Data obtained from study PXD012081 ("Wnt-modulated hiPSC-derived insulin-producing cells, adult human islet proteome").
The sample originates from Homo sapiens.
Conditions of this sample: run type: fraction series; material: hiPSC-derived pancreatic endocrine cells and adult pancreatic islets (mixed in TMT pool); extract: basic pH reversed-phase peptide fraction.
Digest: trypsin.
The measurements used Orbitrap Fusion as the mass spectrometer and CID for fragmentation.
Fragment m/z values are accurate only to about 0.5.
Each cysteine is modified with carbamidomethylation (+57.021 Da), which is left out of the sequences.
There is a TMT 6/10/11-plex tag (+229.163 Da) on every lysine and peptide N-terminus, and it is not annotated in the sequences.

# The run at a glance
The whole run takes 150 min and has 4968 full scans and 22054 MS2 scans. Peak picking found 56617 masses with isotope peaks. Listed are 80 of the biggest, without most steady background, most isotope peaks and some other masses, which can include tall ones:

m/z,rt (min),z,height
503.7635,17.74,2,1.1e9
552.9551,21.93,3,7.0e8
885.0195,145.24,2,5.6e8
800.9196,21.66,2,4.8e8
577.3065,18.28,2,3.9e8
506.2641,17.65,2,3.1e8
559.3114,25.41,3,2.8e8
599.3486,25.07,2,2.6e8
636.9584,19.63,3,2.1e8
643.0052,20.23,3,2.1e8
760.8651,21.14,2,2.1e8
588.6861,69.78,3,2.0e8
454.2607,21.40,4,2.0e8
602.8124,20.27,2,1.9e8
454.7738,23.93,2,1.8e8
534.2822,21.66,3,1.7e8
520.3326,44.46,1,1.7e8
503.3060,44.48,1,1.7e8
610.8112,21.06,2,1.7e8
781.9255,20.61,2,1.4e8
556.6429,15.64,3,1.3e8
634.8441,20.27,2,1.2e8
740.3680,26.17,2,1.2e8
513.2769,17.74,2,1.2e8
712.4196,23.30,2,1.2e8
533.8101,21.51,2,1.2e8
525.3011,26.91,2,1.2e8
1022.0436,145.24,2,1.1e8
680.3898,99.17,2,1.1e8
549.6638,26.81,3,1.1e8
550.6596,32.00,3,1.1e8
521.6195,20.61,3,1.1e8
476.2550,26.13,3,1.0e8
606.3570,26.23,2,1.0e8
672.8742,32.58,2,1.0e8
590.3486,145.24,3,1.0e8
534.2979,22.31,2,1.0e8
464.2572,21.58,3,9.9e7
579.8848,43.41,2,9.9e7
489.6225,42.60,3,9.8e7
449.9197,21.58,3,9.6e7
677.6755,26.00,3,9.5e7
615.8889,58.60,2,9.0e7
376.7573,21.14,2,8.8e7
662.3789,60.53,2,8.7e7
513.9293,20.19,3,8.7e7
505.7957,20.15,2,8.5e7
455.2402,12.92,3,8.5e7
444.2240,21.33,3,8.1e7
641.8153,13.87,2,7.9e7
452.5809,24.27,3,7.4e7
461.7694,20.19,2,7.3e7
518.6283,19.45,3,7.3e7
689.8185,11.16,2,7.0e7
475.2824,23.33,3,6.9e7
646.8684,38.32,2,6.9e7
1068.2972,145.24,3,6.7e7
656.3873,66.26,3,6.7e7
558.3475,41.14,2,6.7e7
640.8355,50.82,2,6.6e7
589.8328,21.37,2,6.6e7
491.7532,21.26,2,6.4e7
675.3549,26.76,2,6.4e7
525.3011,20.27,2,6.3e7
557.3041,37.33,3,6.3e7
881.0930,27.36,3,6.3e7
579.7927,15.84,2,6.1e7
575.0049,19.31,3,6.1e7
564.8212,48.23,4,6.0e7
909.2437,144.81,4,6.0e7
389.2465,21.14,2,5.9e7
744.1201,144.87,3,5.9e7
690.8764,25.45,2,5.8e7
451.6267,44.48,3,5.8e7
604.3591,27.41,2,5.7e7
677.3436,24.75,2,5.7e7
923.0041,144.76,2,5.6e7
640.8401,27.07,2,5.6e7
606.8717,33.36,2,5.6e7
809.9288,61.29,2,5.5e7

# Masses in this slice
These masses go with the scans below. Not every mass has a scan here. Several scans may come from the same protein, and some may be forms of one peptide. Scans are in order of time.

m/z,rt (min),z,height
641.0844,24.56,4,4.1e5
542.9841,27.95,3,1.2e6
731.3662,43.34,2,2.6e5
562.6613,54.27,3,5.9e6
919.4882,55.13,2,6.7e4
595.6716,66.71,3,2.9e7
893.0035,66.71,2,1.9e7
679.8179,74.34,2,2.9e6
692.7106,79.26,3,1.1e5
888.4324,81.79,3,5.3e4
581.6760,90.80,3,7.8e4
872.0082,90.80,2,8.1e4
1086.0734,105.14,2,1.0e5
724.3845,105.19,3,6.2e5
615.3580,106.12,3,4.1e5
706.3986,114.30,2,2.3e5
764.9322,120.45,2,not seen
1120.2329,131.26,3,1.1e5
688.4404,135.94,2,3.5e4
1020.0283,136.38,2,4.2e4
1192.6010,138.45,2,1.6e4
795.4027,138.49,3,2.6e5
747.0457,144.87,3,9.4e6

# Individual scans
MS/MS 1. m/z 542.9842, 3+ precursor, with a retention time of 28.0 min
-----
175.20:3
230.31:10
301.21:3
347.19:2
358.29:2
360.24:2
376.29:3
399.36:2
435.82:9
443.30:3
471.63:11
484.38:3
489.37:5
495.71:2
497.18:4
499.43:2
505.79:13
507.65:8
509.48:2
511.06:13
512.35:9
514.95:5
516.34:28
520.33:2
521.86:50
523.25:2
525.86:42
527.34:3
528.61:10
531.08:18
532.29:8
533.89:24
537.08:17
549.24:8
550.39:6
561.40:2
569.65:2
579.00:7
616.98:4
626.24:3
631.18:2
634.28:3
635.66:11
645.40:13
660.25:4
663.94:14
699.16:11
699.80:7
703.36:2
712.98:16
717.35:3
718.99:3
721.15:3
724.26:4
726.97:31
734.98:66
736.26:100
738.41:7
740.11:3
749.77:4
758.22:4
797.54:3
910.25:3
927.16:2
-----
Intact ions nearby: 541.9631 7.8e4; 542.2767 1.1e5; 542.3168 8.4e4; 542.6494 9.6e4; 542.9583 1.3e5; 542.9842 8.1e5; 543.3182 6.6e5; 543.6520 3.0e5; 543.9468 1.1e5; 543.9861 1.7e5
Sequence: AGIYSKPGGYR (0.99)
Source protein: Guanylate-binding protein 1 (GBP1, P32455)
Peak labels: [(175.20, "y1"), (301.21, "b1"), (358.29, "b2"), (531.08, "b6-H2O++"), (537.08, "p-H2O+++"), (549.24, "y5"), (579.00, "y8++"), (616.98, "b8++"), (634.28, "b4"), (635.66, "y9++"), (645.40, "b9++"), (663.94, "y10++"), (726.97, "b10++")]

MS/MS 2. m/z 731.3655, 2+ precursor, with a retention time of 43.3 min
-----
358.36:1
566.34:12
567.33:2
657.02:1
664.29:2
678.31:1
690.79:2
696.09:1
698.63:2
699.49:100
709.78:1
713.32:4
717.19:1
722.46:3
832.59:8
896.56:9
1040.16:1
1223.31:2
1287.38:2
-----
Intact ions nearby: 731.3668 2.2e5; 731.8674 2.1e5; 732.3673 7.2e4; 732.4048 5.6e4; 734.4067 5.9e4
Sequence: QM(ox)LYDYVER (0.90)
Source protein: DNA polymerase delta subunit 3 (POLD3, Q15054)
Peak labels: [(566.34, "y4"), (567.33, "y4 iso1"), (722.46, "p-H2O++"), (896.56, "b5")]

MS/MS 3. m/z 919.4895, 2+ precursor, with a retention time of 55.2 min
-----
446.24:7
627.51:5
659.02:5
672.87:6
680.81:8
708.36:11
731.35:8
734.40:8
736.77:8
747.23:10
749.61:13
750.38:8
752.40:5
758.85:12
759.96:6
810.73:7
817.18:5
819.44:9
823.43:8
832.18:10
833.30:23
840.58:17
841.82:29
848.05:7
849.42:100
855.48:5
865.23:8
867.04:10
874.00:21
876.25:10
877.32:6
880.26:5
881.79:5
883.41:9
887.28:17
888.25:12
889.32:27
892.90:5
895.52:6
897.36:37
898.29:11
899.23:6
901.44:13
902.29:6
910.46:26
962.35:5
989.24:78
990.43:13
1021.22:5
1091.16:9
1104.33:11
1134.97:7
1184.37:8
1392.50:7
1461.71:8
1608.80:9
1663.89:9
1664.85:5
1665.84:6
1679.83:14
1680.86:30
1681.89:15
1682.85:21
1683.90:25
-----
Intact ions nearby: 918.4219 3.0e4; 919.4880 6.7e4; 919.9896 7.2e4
Sequence: FKDTAYCATFR (0.99)
Source protein: U3 small nucleolar RNA-associated protein 15 homolog (UTP15, Q8TED0)
Peak labels: [(672.87, "b7++"), (708.36, "b8++"), (731.35, "y10++"), (734.40, "b2"), (758.85, "b9++"), (817.18, "y6"), (832.18, "b3-NH3 or b10++"), (849.42, "b3"), (910.46, "p-H2O++"), (989.24, "y8"), (990.43, "y8 iso1"), (1104.33, "y9"), (1184.37, "b6"), (1461.71, "y10"), (1663.89, "b10"), (1664.85, "b10 iso1")]

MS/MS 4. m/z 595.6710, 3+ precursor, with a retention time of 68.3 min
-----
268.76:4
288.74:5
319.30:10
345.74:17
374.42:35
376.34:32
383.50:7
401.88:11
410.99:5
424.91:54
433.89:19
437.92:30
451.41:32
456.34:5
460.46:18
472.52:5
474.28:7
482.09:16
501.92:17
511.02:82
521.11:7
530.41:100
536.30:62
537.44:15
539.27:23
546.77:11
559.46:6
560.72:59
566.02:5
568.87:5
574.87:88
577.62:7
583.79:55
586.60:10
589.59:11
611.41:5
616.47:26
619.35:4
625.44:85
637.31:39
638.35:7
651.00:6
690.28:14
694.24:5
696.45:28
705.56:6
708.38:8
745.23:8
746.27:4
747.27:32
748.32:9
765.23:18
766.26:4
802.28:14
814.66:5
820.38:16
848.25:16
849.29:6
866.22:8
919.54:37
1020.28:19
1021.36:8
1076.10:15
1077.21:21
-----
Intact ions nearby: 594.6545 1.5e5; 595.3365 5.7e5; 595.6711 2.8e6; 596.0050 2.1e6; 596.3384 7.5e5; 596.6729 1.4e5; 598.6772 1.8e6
Sequence: IIYGGSVTGATCK (0.99)
Source protein: Triosephosphate isomerase (TPI1, P60174)
Peak labels: [(268.76, "y2++"), (319.30, "y3++"), (376.34, "y1"), (401.88, "b6-H2O++"), (410.99, "b6++"), (433.89, "y6++"), (451.41, "b7-H2O++"), (456.34, "b2"), (460.46, "b7++"), (474.28, "y7-H2O++"), (501.92, "b8-H2O++"), (511.02, "b8++"), (530.41, "b9-H2O++"), (536.30, "y2"), (537.44, "y2 iso1"), (539.27, "b9++"), (566.02, "b10-H2O++"), (574.87, "b10++"), (583.79, "y10++"), (589.59, "p-H2O+++"), (616.47, "b11-H2O++"), (625.44, "b11++"), (637.31, "y3"), (638.35, "y3 iso1"), (690.28, "y4-H2O"), (696.45, "b12-H2O++"), (708.38, "y4"), (765.23, "y5"), (766.26, "y5 iso1"), (820.38, "b6"), (919.54, "b7")]

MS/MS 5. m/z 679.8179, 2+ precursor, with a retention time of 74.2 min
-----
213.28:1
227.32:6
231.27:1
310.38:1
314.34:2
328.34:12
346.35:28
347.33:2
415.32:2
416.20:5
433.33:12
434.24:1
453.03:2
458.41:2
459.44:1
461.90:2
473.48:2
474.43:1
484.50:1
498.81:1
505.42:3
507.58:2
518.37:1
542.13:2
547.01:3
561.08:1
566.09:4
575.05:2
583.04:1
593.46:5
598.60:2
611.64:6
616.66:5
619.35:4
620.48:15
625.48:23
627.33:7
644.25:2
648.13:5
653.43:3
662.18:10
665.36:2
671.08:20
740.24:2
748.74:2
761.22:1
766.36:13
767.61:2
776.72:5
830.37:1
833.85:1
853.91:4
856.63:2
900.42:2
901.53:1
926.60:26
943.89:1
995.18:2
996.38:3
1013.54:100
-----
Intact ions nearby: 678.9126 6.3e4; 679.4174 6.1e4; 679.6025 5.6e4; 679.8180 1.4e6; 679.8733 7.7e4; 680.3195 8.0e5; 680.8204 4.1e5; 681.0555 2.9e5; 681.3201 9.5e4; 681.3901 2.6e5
Sequence: QFNFCSPET (0.98)
Source protein: Pancreatic triacylglycerol lipase (PNLIP, P16233)
Peak labels: [(328.34, "y3-H2O"), (346.35, "y3"), (415.32, "y4-H2O"), (433.33, "y4"), (434.24, "y4 iso1"), (505.42, "b2"), (593.46, "y5"), (619.35, "b3"), (671.08, "p-H2O++"), (766.36, "b4"), (926.60, "b5"), (1013.54, "b6")]

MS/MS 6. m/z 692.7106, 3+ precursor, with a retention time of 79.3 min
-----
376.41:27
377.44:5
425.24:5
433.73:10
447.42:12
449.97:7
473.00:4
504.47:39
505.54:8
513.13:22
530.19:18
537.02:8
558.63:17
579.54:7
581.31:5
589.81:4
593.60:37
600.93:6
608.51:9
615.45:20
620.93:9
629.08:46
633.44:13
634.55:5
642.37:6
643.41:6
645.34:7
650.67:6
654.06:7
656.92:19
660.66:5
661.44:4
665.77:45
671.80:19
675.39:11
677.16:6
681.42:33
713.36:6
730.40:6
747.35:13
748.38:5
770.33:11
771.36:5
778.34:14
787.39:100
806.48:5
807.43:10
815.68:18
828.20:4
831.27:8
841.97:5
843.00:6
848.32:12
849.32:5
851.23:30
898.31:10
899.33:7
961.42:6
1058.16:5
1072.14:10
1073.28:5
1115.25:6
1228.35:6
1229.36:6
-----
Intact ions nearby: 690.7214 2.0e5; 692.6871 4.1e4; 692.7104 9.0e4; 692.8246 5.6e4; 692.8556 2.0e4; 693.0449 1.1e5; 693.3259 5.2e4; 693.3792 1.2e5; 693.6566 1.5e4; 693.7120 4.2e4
Sequence: ALDLQQCGLTNEGAK (0.99)
Source protein: Centrosomal protein of 78 kDa (CEP78, Q5JTW2)
Peak labels: [(376.41, "y1"), (377.44, "y1 iso1"), (447.42, "y2"), (504.47, "y3"), (505.54, "y3 iso1"), (530.19, "b7++"), (558.63, "b8++"), (589.81, "y9++"), (633.44, "y4"), (634.55, "y4 iso1"), (642.37, "b4"), (654.06, "y10++"), (665.77, "b10++"), (730.40, "y5-NH3"), (747.35, "y5"), (748.38, "y5 iso1"), (770.33, "b5"), (771.36, "b5 iso1"), (787.39, "b12++"), (815.68, "b13++"), (848.32, "y6"), (849.32, "y6 iso1"), (851.23, "b14++"), (898.31, "b6"), (899.33, "b6 iso1"), (961.42, "y7")]

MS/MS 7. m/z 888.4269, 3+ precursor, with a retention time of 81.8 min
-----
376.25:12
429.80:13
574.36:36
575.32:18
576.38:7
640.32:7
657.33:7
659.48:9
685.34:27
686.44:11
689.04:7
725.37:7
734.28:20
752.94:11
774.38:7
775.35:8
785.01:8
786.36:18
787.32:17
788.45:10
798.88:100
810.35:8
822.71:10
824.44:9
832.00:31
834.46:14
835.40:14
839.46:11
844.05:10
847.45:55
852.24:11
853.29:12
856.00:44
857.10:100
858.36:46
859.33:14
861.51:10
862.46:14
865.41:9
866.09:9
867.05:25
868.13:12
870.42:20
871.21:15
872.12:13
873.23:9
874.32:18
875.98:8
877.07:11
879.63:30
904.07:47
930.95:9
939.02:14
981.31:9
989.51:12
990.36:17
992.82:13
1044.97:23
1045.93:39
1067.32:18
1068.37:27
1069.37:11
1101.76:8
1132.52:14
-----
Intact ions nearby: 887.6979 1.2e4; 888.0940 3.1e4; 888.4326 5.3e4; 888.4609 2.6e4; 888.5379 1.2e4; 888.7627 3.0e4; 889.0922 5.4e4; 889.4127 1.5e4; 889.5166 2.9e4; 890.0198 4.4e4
Sequence: Q(deam)PAIM(ox)PGQSYGLEDGSCSYK (0.40); alternatively Q(deam)PAIMP(ox)GQSYGLEDGSCSYK (0.10)
The site of the modification is ambiguous.
Source protein: Heterogeneous nuclear ribonucleoprotein L (HNRNPL, P14866), if the peptide is right
Peak labels (top candidate): [(376.25, "y1"), (640.32, "b4"), (689.04, "b11++"), (786.36, "y4"), (810.35, "b13++"), (858.36, "b14-H2O++"), (939.02, "y15++")]

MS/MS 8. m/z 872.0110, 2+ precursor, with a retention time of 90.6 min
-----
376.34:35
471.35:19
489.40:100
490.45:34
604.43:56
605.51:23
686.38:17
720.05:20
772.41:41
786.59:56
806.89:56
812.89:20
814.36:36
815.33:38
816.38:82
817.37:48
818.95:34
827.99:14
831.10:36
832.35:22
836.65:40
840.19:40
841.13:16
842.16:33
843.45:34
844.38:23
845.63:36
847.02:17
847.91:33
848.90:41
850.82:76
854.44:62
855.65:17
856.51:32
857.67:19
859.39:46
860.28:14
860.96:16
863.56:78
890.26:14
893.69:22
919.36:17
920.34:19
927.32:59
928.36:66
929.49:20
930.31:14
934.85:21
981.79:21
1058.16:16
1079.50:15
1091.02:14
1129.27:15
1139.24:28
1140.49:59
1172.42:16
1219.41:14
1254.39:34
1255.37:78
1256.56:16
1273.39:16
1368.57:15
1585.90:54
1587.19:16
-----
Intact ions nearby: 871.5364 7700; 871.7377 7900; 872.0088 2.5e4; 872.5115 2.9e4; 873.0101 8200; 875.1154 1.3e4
Sequence: LQTNGALPDDLK (0.99)
Source protein: Chymotrypsin-like elastase family member 2B (CELA2B, P08218)
Peak labels: [(376.34, "y1"), (471.35, "b2 or y2-H2O"), (489.40, "y2"), (490.45, "y2 iso1"), (604.43, "y3"), (605.51, "y3 iso1"), (686.38, "b4"), (814.36, "b6"), (816.38, "y5"), (817.37, "y5 iso1"), (927.32, "b7"), (1254.39, "b10")]

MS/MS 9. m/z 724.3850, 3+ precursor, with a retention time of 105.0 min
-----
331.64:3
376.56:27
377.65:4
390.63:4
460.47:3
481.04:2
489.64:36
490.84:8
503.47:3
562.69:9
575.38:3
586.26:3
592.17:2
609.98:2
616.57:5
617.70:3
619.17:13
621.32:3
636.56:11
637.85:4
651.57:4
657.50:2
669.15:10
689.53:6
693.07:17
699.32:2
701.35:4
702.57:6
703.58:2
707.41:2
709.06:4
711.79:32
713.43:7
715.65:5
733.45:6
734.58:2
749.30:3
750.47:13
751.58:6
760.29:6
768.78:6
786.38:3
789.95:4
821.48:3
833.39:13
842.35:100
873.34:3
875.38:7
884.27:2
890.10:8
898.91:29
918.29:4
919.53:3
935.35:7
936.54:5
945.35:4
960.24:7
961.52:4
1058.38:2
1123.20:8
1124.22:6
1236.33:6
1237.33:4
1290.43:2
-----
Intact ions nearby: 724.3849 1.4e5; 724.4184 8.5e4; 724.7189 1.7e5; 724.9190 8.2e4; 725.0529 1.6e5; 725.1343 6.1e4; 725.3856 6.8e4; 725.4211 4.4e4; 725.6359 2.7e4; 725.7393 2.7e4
Sequence: TPSQDSDYINANFIK (0.99)
Source protein: Tyrosine-protein phosphatase non-receptor type 12 (PTPN12, Q05209)
Peak labels: [(489.64, "y2"), (562.69, "b8++"), (619.17, "b9++ or y3-NH3"), (636.56, "y3"), (707.41, "y10++"), (711.79, "b11++"), (750.47, "y4"), (751.58, "y4 iso1"), (821.48, "y5"), (842.35, "b13++"), (898.91, "b14++"), (935.35, "y6"), (936.54, "y6 iso1"), (960.24, "b7"), (1123.20, "b8"), (1124.22, "b8 iso1")]

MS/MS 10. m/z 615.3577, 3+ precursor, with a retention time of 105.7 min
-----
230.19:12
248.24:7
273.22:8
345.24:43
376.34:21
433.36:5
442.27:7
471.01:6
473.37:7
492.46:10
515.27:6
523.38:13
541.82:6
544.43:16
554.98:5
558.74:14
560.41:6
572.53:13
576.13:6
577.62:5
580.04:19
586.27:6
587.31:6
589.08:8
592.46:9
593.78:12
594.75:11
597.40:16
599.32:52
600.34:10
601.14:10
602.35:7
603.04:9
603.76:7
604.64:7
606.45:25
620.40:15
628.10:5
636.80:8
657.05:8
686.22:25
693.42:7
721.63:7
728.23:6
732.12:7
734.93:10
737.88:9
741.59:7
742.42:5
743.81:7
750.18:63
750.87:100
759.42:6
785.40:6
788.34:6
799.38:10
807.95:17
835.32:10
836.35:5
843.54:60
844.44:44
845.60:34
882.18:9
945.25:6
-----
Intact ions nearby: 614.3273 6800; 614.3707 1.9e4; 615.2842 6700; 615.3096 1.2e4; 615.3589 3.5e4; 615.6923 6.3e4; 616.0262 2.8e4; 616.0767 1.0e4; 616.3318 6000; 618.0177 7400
Sequence: N(deam)NLNPVWRPFK (0.65); alternatively NN(deam)LNPVWRPFK (0.30)
The site of the modification is ambiguous.
Source protein: Copine-3 (CPNE3, O75131)
Peak labels (top candidate): [(345.24, "b1"), (376.34, "y1"), (523.38, "y2"), (544.43, "a3"), (580.04, "y7++"), (620.40, "y3"), (636.80, "y8++"), (693.42, "y9++"), (734.93, "b10++"), (750.87, "y10++")]

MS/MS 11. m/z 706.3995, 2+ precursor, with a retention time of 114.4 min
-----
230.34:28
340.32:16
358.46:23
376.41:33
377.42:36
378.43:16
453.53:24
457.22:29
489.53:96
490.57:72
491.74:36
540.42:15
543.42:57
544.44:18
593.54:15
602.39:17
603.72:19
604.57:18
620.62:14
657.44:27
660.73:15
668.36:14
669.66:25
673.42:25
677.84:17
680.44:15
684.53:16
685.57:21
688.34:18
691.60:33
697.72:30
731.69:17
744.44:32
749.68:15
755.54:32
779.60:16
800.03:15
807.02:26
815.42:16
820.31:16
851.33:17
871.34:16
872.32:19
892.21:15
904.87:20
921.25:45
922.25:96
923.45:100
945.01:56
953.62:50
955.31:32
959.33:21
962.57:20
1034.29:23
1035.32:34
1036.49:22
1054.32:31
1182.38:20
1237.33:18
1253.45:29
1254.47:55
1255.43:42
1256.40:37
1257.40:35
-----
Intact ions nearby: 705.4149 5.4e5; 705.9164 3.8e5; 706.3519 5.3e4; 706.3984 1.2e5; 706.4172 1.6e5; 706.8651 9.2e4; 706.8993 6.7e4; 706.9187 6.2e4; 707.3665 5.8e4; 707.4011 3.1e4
Sequence: QVSITGFFQR (0.99)
Source protein: DNA polymerase delta subunit 3 (POLD3, Q15054)
Peak labels: [(457.22, "b2"), (657.44, "b4"), (697.72, "p-H2O++"), (755.54, "y6"), (815.42, "b6"), (851.33, "y7-NH3"), (955.31, "y8"), (962.57, "b7"), (1054.32, "y9")]

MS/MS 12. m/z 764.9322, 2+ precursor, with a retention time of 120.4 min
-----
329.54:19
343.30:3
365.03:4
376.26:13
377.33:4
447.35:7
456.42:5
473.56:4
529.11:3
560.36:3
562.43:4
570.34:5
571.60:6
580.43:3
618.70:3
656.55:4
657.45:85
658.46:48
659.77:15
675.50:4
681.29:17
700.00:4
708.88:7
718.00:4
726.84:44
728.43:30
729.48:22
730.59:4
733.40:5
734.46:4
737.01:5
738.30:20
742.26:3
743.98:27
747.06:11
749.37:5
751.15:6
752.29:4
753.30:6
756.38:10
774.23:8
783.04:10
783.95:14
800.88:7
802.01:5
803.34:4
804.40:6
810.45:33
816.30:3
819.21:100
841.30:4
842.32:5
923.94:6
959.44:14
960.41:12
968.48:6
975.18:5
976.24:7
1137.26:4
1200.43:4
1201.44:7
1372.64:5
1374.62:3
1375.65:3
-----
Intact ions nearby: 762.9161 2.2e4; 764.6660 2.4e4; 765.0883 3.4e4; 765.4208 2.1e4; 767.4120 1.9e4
Sequence: YGFEGALWK (0.65)
Source protein: E3 ubiquitin-protein ligase TRIM71 (TRIM71, Q2Q1W2), if the peptide is right
Peak labels: [(376.26, "y1"), (377.33, "y1 iso1"), (562.43, "y2"), (657.45, "y3-H2O"), (658.46, "y3-H2O iso1"), (675.50, "y3"), (803.34, "y5")]

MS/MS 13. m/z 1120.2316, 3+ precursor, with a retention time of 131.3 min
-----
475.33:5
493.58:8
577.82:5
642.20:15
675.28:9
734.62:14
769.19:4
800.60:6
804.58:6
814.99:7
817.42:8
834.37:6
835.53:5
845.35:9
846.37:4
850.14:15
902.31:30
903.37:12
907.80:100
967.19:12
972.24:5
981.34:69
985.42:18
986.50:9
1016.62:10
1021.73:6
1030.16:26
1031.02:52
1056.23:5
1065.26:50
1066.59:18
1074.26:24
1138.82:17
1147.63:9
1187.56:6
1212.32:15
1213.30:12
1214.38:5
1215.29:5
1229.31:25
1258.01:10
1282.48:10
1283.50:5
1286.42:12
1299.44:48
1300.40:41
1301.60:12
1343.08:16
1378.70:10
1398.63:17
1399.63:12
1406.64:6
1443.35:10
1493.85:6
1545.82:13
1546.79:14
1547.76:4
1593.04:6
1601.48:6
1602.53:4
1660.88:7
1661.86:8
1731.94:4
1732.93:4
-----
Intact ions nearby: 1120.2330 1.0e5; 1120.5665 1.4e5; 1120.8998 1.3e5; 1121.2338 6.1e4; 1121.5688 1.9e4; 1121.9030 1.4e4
Sequence: EKTPAPAEGQCADFVSFYGGLAETAQR (0.99)
Source protein: Malonyl-CoA decarboxylase, mitochondrial (MLYCD, O95822)
Peak labels: [(475.33, "y4"), (493.58, "b5++"), (642.20, "b8++"), (675.28, "y6"), (734.62, "b10++"), (817.42, "b3"), (845.35, "y8"), (846.37, "y8 iso1"), (850.14, "b12++"), (902.31, "y9"), (903.37, "y9 iso1"), (907.80, "b13++"), (981.34, "b14++"), (985.42, "b5"), (986.50, "b5 iso1"), (1031.02, "b15++"), (1065.26, "y10"), (1074.26, "b16++"), (1147.63, "b17++"), (1187.56, "y22++"), (1212.32, "y11"), (1213.30, "y11 iso1"), (1229.31, "b18++"), (1258.01, "b19++"), (1282.48, "b8 or y12-NH3"), (1286.42, "b20++"), (1299.44, "y12"), (1300.40, "y12 iso1"), (1343.08, "b21++"), (1398.63, "y13"), (1399.63, "y13 iso1"), (1545.82, "y14"), (1546.79, "y14 iso1")]

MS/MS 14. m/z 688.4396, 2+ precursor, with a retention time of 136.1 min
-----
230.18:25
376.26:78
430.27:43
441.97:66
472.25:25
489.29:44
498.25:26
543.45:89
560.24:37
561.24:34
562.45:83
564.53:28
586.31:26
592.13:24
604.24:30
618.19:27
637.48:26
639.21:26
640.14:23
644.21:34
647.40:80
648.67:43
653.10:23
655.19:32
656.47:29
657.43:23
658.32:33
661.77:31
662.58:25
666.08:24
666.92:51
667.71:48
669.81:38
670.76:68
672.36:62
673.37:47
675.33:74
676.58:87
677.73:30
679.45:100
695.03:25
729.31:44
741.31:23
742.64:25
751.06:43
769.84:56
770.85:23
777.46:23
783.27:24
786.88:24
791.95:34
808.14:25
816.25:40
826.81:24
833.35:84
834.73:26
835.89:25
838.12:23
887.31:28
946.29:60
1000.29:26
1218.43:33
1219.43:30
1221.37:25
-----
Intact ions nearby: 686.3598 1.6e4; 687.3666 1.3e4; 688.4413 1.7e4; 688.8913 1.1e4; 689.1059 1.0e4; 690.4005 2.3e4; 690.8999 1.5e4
Sequence: SILWSALK (0.99)
Source protein: Serine/threonine-protein kinase ATR (ATR, Q13535)
Peak labels: [(376.26, "y1"), (430.27, "b2"), (472.25, "y2-NH3"), (489.29, "y2"), (543.45, "b3"), (560.24, "y3"), (647.40, "y4"), (679.45, "p-H2O++"), (729.31, "b4"), (816.25, "b5"), (833.35, "y5"), (887.31, "b6"), (946.29, "y6"), (1000.29, "b7")]

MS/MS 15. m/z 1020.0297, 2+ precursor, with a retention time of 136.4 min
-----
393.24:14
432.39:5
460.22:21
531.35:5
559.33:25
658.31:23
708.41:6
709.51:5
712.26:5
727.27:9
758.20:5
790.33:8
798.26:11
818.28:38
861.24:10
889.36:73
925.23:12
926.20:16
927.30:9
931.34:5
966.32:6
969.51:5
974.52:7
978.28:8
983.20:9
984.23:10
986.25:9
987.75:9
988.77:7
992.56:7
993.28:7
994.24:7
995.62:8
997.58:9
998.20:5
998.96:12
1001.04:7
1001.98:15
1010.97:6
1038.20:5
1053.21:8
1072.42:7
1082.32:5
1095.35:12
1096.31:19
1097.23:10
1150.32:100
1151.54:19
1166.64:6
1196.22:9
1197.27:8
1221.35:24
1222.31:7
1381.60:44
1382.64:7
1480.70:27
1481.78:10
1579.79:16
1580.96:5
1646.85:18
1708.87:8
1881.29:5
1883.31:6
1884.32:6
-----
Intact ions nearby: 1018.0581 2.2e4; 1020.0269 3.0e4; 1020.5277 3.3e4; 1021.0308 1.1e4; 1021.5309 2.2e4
Sequence: TEVVCAPPTAYIDFAR (0.99)
Source protein: Triosephosphate isomerase (TPI1, P60174)
Peak labels: [(393.24, "y3"), (432.39, "a2"), (460.22, "b2"), (531.35, "a3"), (559.33, "b3"), (658.31, "b4"), (818.28, "b5"), (861.24, "a6"), (889.36, "b6"), (969.51, "b7-NH3"), (986.25, "b7"), (1010.97, "p-H2O++"), (1150.32, "y10"), (1166.64, "b9-H2O"), (1221.35, "y11"), (1222.31, "y11 iso1"), (1381.60, "y12"), (1382.64, "y12 iso1"), (1480.70, "y13"), (1481.78, "y13 iso1"), (1579.79, "y14"), (1580.96, "y14 iso1"), (1646.85, "b13"), (1708.87, "y15")]

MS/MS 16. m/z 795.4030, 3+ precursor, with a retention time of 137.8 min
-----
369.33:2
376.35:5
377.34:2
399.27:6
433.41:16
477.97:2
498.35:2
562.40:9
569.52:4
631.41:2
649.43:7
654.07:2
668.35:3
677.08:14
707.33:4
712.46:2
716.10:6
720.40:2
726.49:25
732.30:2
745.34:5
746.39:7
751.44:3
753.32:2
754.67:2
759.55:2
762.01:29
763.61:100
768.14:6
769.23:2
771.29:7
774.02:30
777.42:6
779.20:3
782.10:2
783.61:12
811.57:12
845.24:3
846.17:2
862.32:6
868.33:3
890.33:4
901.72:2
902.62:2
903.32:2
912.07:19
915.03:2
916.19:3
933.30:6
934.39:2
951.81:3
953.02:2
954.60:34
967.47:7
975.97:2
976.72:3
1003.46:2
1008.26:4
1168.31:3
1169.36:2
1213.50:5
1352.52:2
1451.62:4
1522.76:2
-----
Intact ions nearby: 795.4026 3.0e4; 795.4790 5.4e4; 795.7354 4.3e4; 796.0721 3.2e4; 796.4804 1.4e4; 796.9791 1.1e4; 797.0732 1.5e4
Sequence: N(deam)GQFNYPWDVAVNSEGK (0.85); alternatively NGQFN(deam)YPWDVAVNSEGK (0.10)
The site of the modification is ambiguous.
Source protein: E3 ubiquitin-protein ligase TRIM71 (TRIM71, Q2Q1W2)
Peak labels (top candidate): [(376.35, "y1"), (433.41, "y2"), (562.40, "y3"), (631.41, "y4-H2O"), (649.43, "y4"), (677.08, "b9++"), (716.10, "y11++"), (726.49, "b10++"), (762.01, "b11++"), (763.61, "y5"), (811.57, "b12++"), (912.07, "b14++"), (954.60, "b6"), (976.72, "b15++"), (1352.52, "b9"), (1451.62, "b10"), (1522.76, "b11")]

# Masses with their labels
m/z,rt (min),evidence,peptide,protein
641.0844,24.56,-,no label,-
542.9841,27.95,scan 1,AGIYSKPGGYR,GBP1
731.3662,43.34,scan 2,QM(ox)LYDYVER,POLD3
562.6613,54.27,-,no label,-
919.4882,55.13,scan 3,FKDTAYCATFR,UTP15
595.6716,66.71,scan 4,IIYGGSVTGATCK,TPI1
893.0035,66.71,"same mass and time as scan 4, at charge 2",IIYGGSVTGATCK,TPI1
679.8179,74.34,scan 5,QFNFCSPET,PNLIP
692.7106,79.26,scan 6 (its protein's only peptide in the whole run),ALDLQQCGLTNEGAK,CEP78 (rests on one peptide)
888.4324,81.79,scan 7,Q(deam)PAIM(ox)PGQSYGLEDGSCSYK (only a guess),"HNRNPL, if the peptide is right"
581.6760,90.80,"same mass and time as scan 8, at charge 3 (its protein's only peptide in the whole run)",LQTNGALPDDLK,CELA2B (rests on one peptide)
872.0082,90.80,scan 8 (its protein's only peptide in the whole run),LQTNGALPDDLK,CELA2B (rests on one peptide)
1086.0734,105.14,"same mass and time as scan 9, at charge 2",TPSQDSDYINANFIK,PTPN12
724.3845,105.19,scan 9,TPSQDSDYINANFIK,PTPN12
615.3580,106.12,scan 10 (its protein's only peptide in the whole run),N(deam)NLNPVWRPFK (site uncertain),CPNE3 (rests on one peptide)
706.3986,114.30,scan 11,QVSITGFFQR,POLD3
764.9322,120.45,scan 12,YGFEGALWK (uncertain),"TRIM71, if the peptide is right"
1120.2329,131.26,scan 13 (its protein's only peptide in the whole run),EKTPAPAEGQCADFVSFYGGLAETAQR,MLYCD (rests on one peptide)
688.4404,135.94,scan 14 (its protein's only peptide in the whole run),SILWSALK,ATR (rests on one peptide)
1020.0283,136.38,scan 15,TEVVCAPPTAYIDFAR,TPI1
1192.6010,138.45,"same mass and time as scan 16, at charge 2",N(deam)GQFNYPWDVAVNSEGK (site uncertain),TRIM71
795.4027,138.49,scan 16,N(deam)GQFNYPWDVAVNSEGK (site uncertain),TRIM71
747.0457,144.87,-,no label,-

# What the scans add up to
- Scans 2 and 11: 2 peptides of DNA polymerase delta subunit 3 (POLD3, Q15054). These scans cover residues 39-47 and 456-465 of its 466 residues.
- Scans 4 and 15: 2 peptides of Triosephosphate isomerase (TPI1, P60174). These scans cover residues 38-53 and 207-219 of its 249 residues.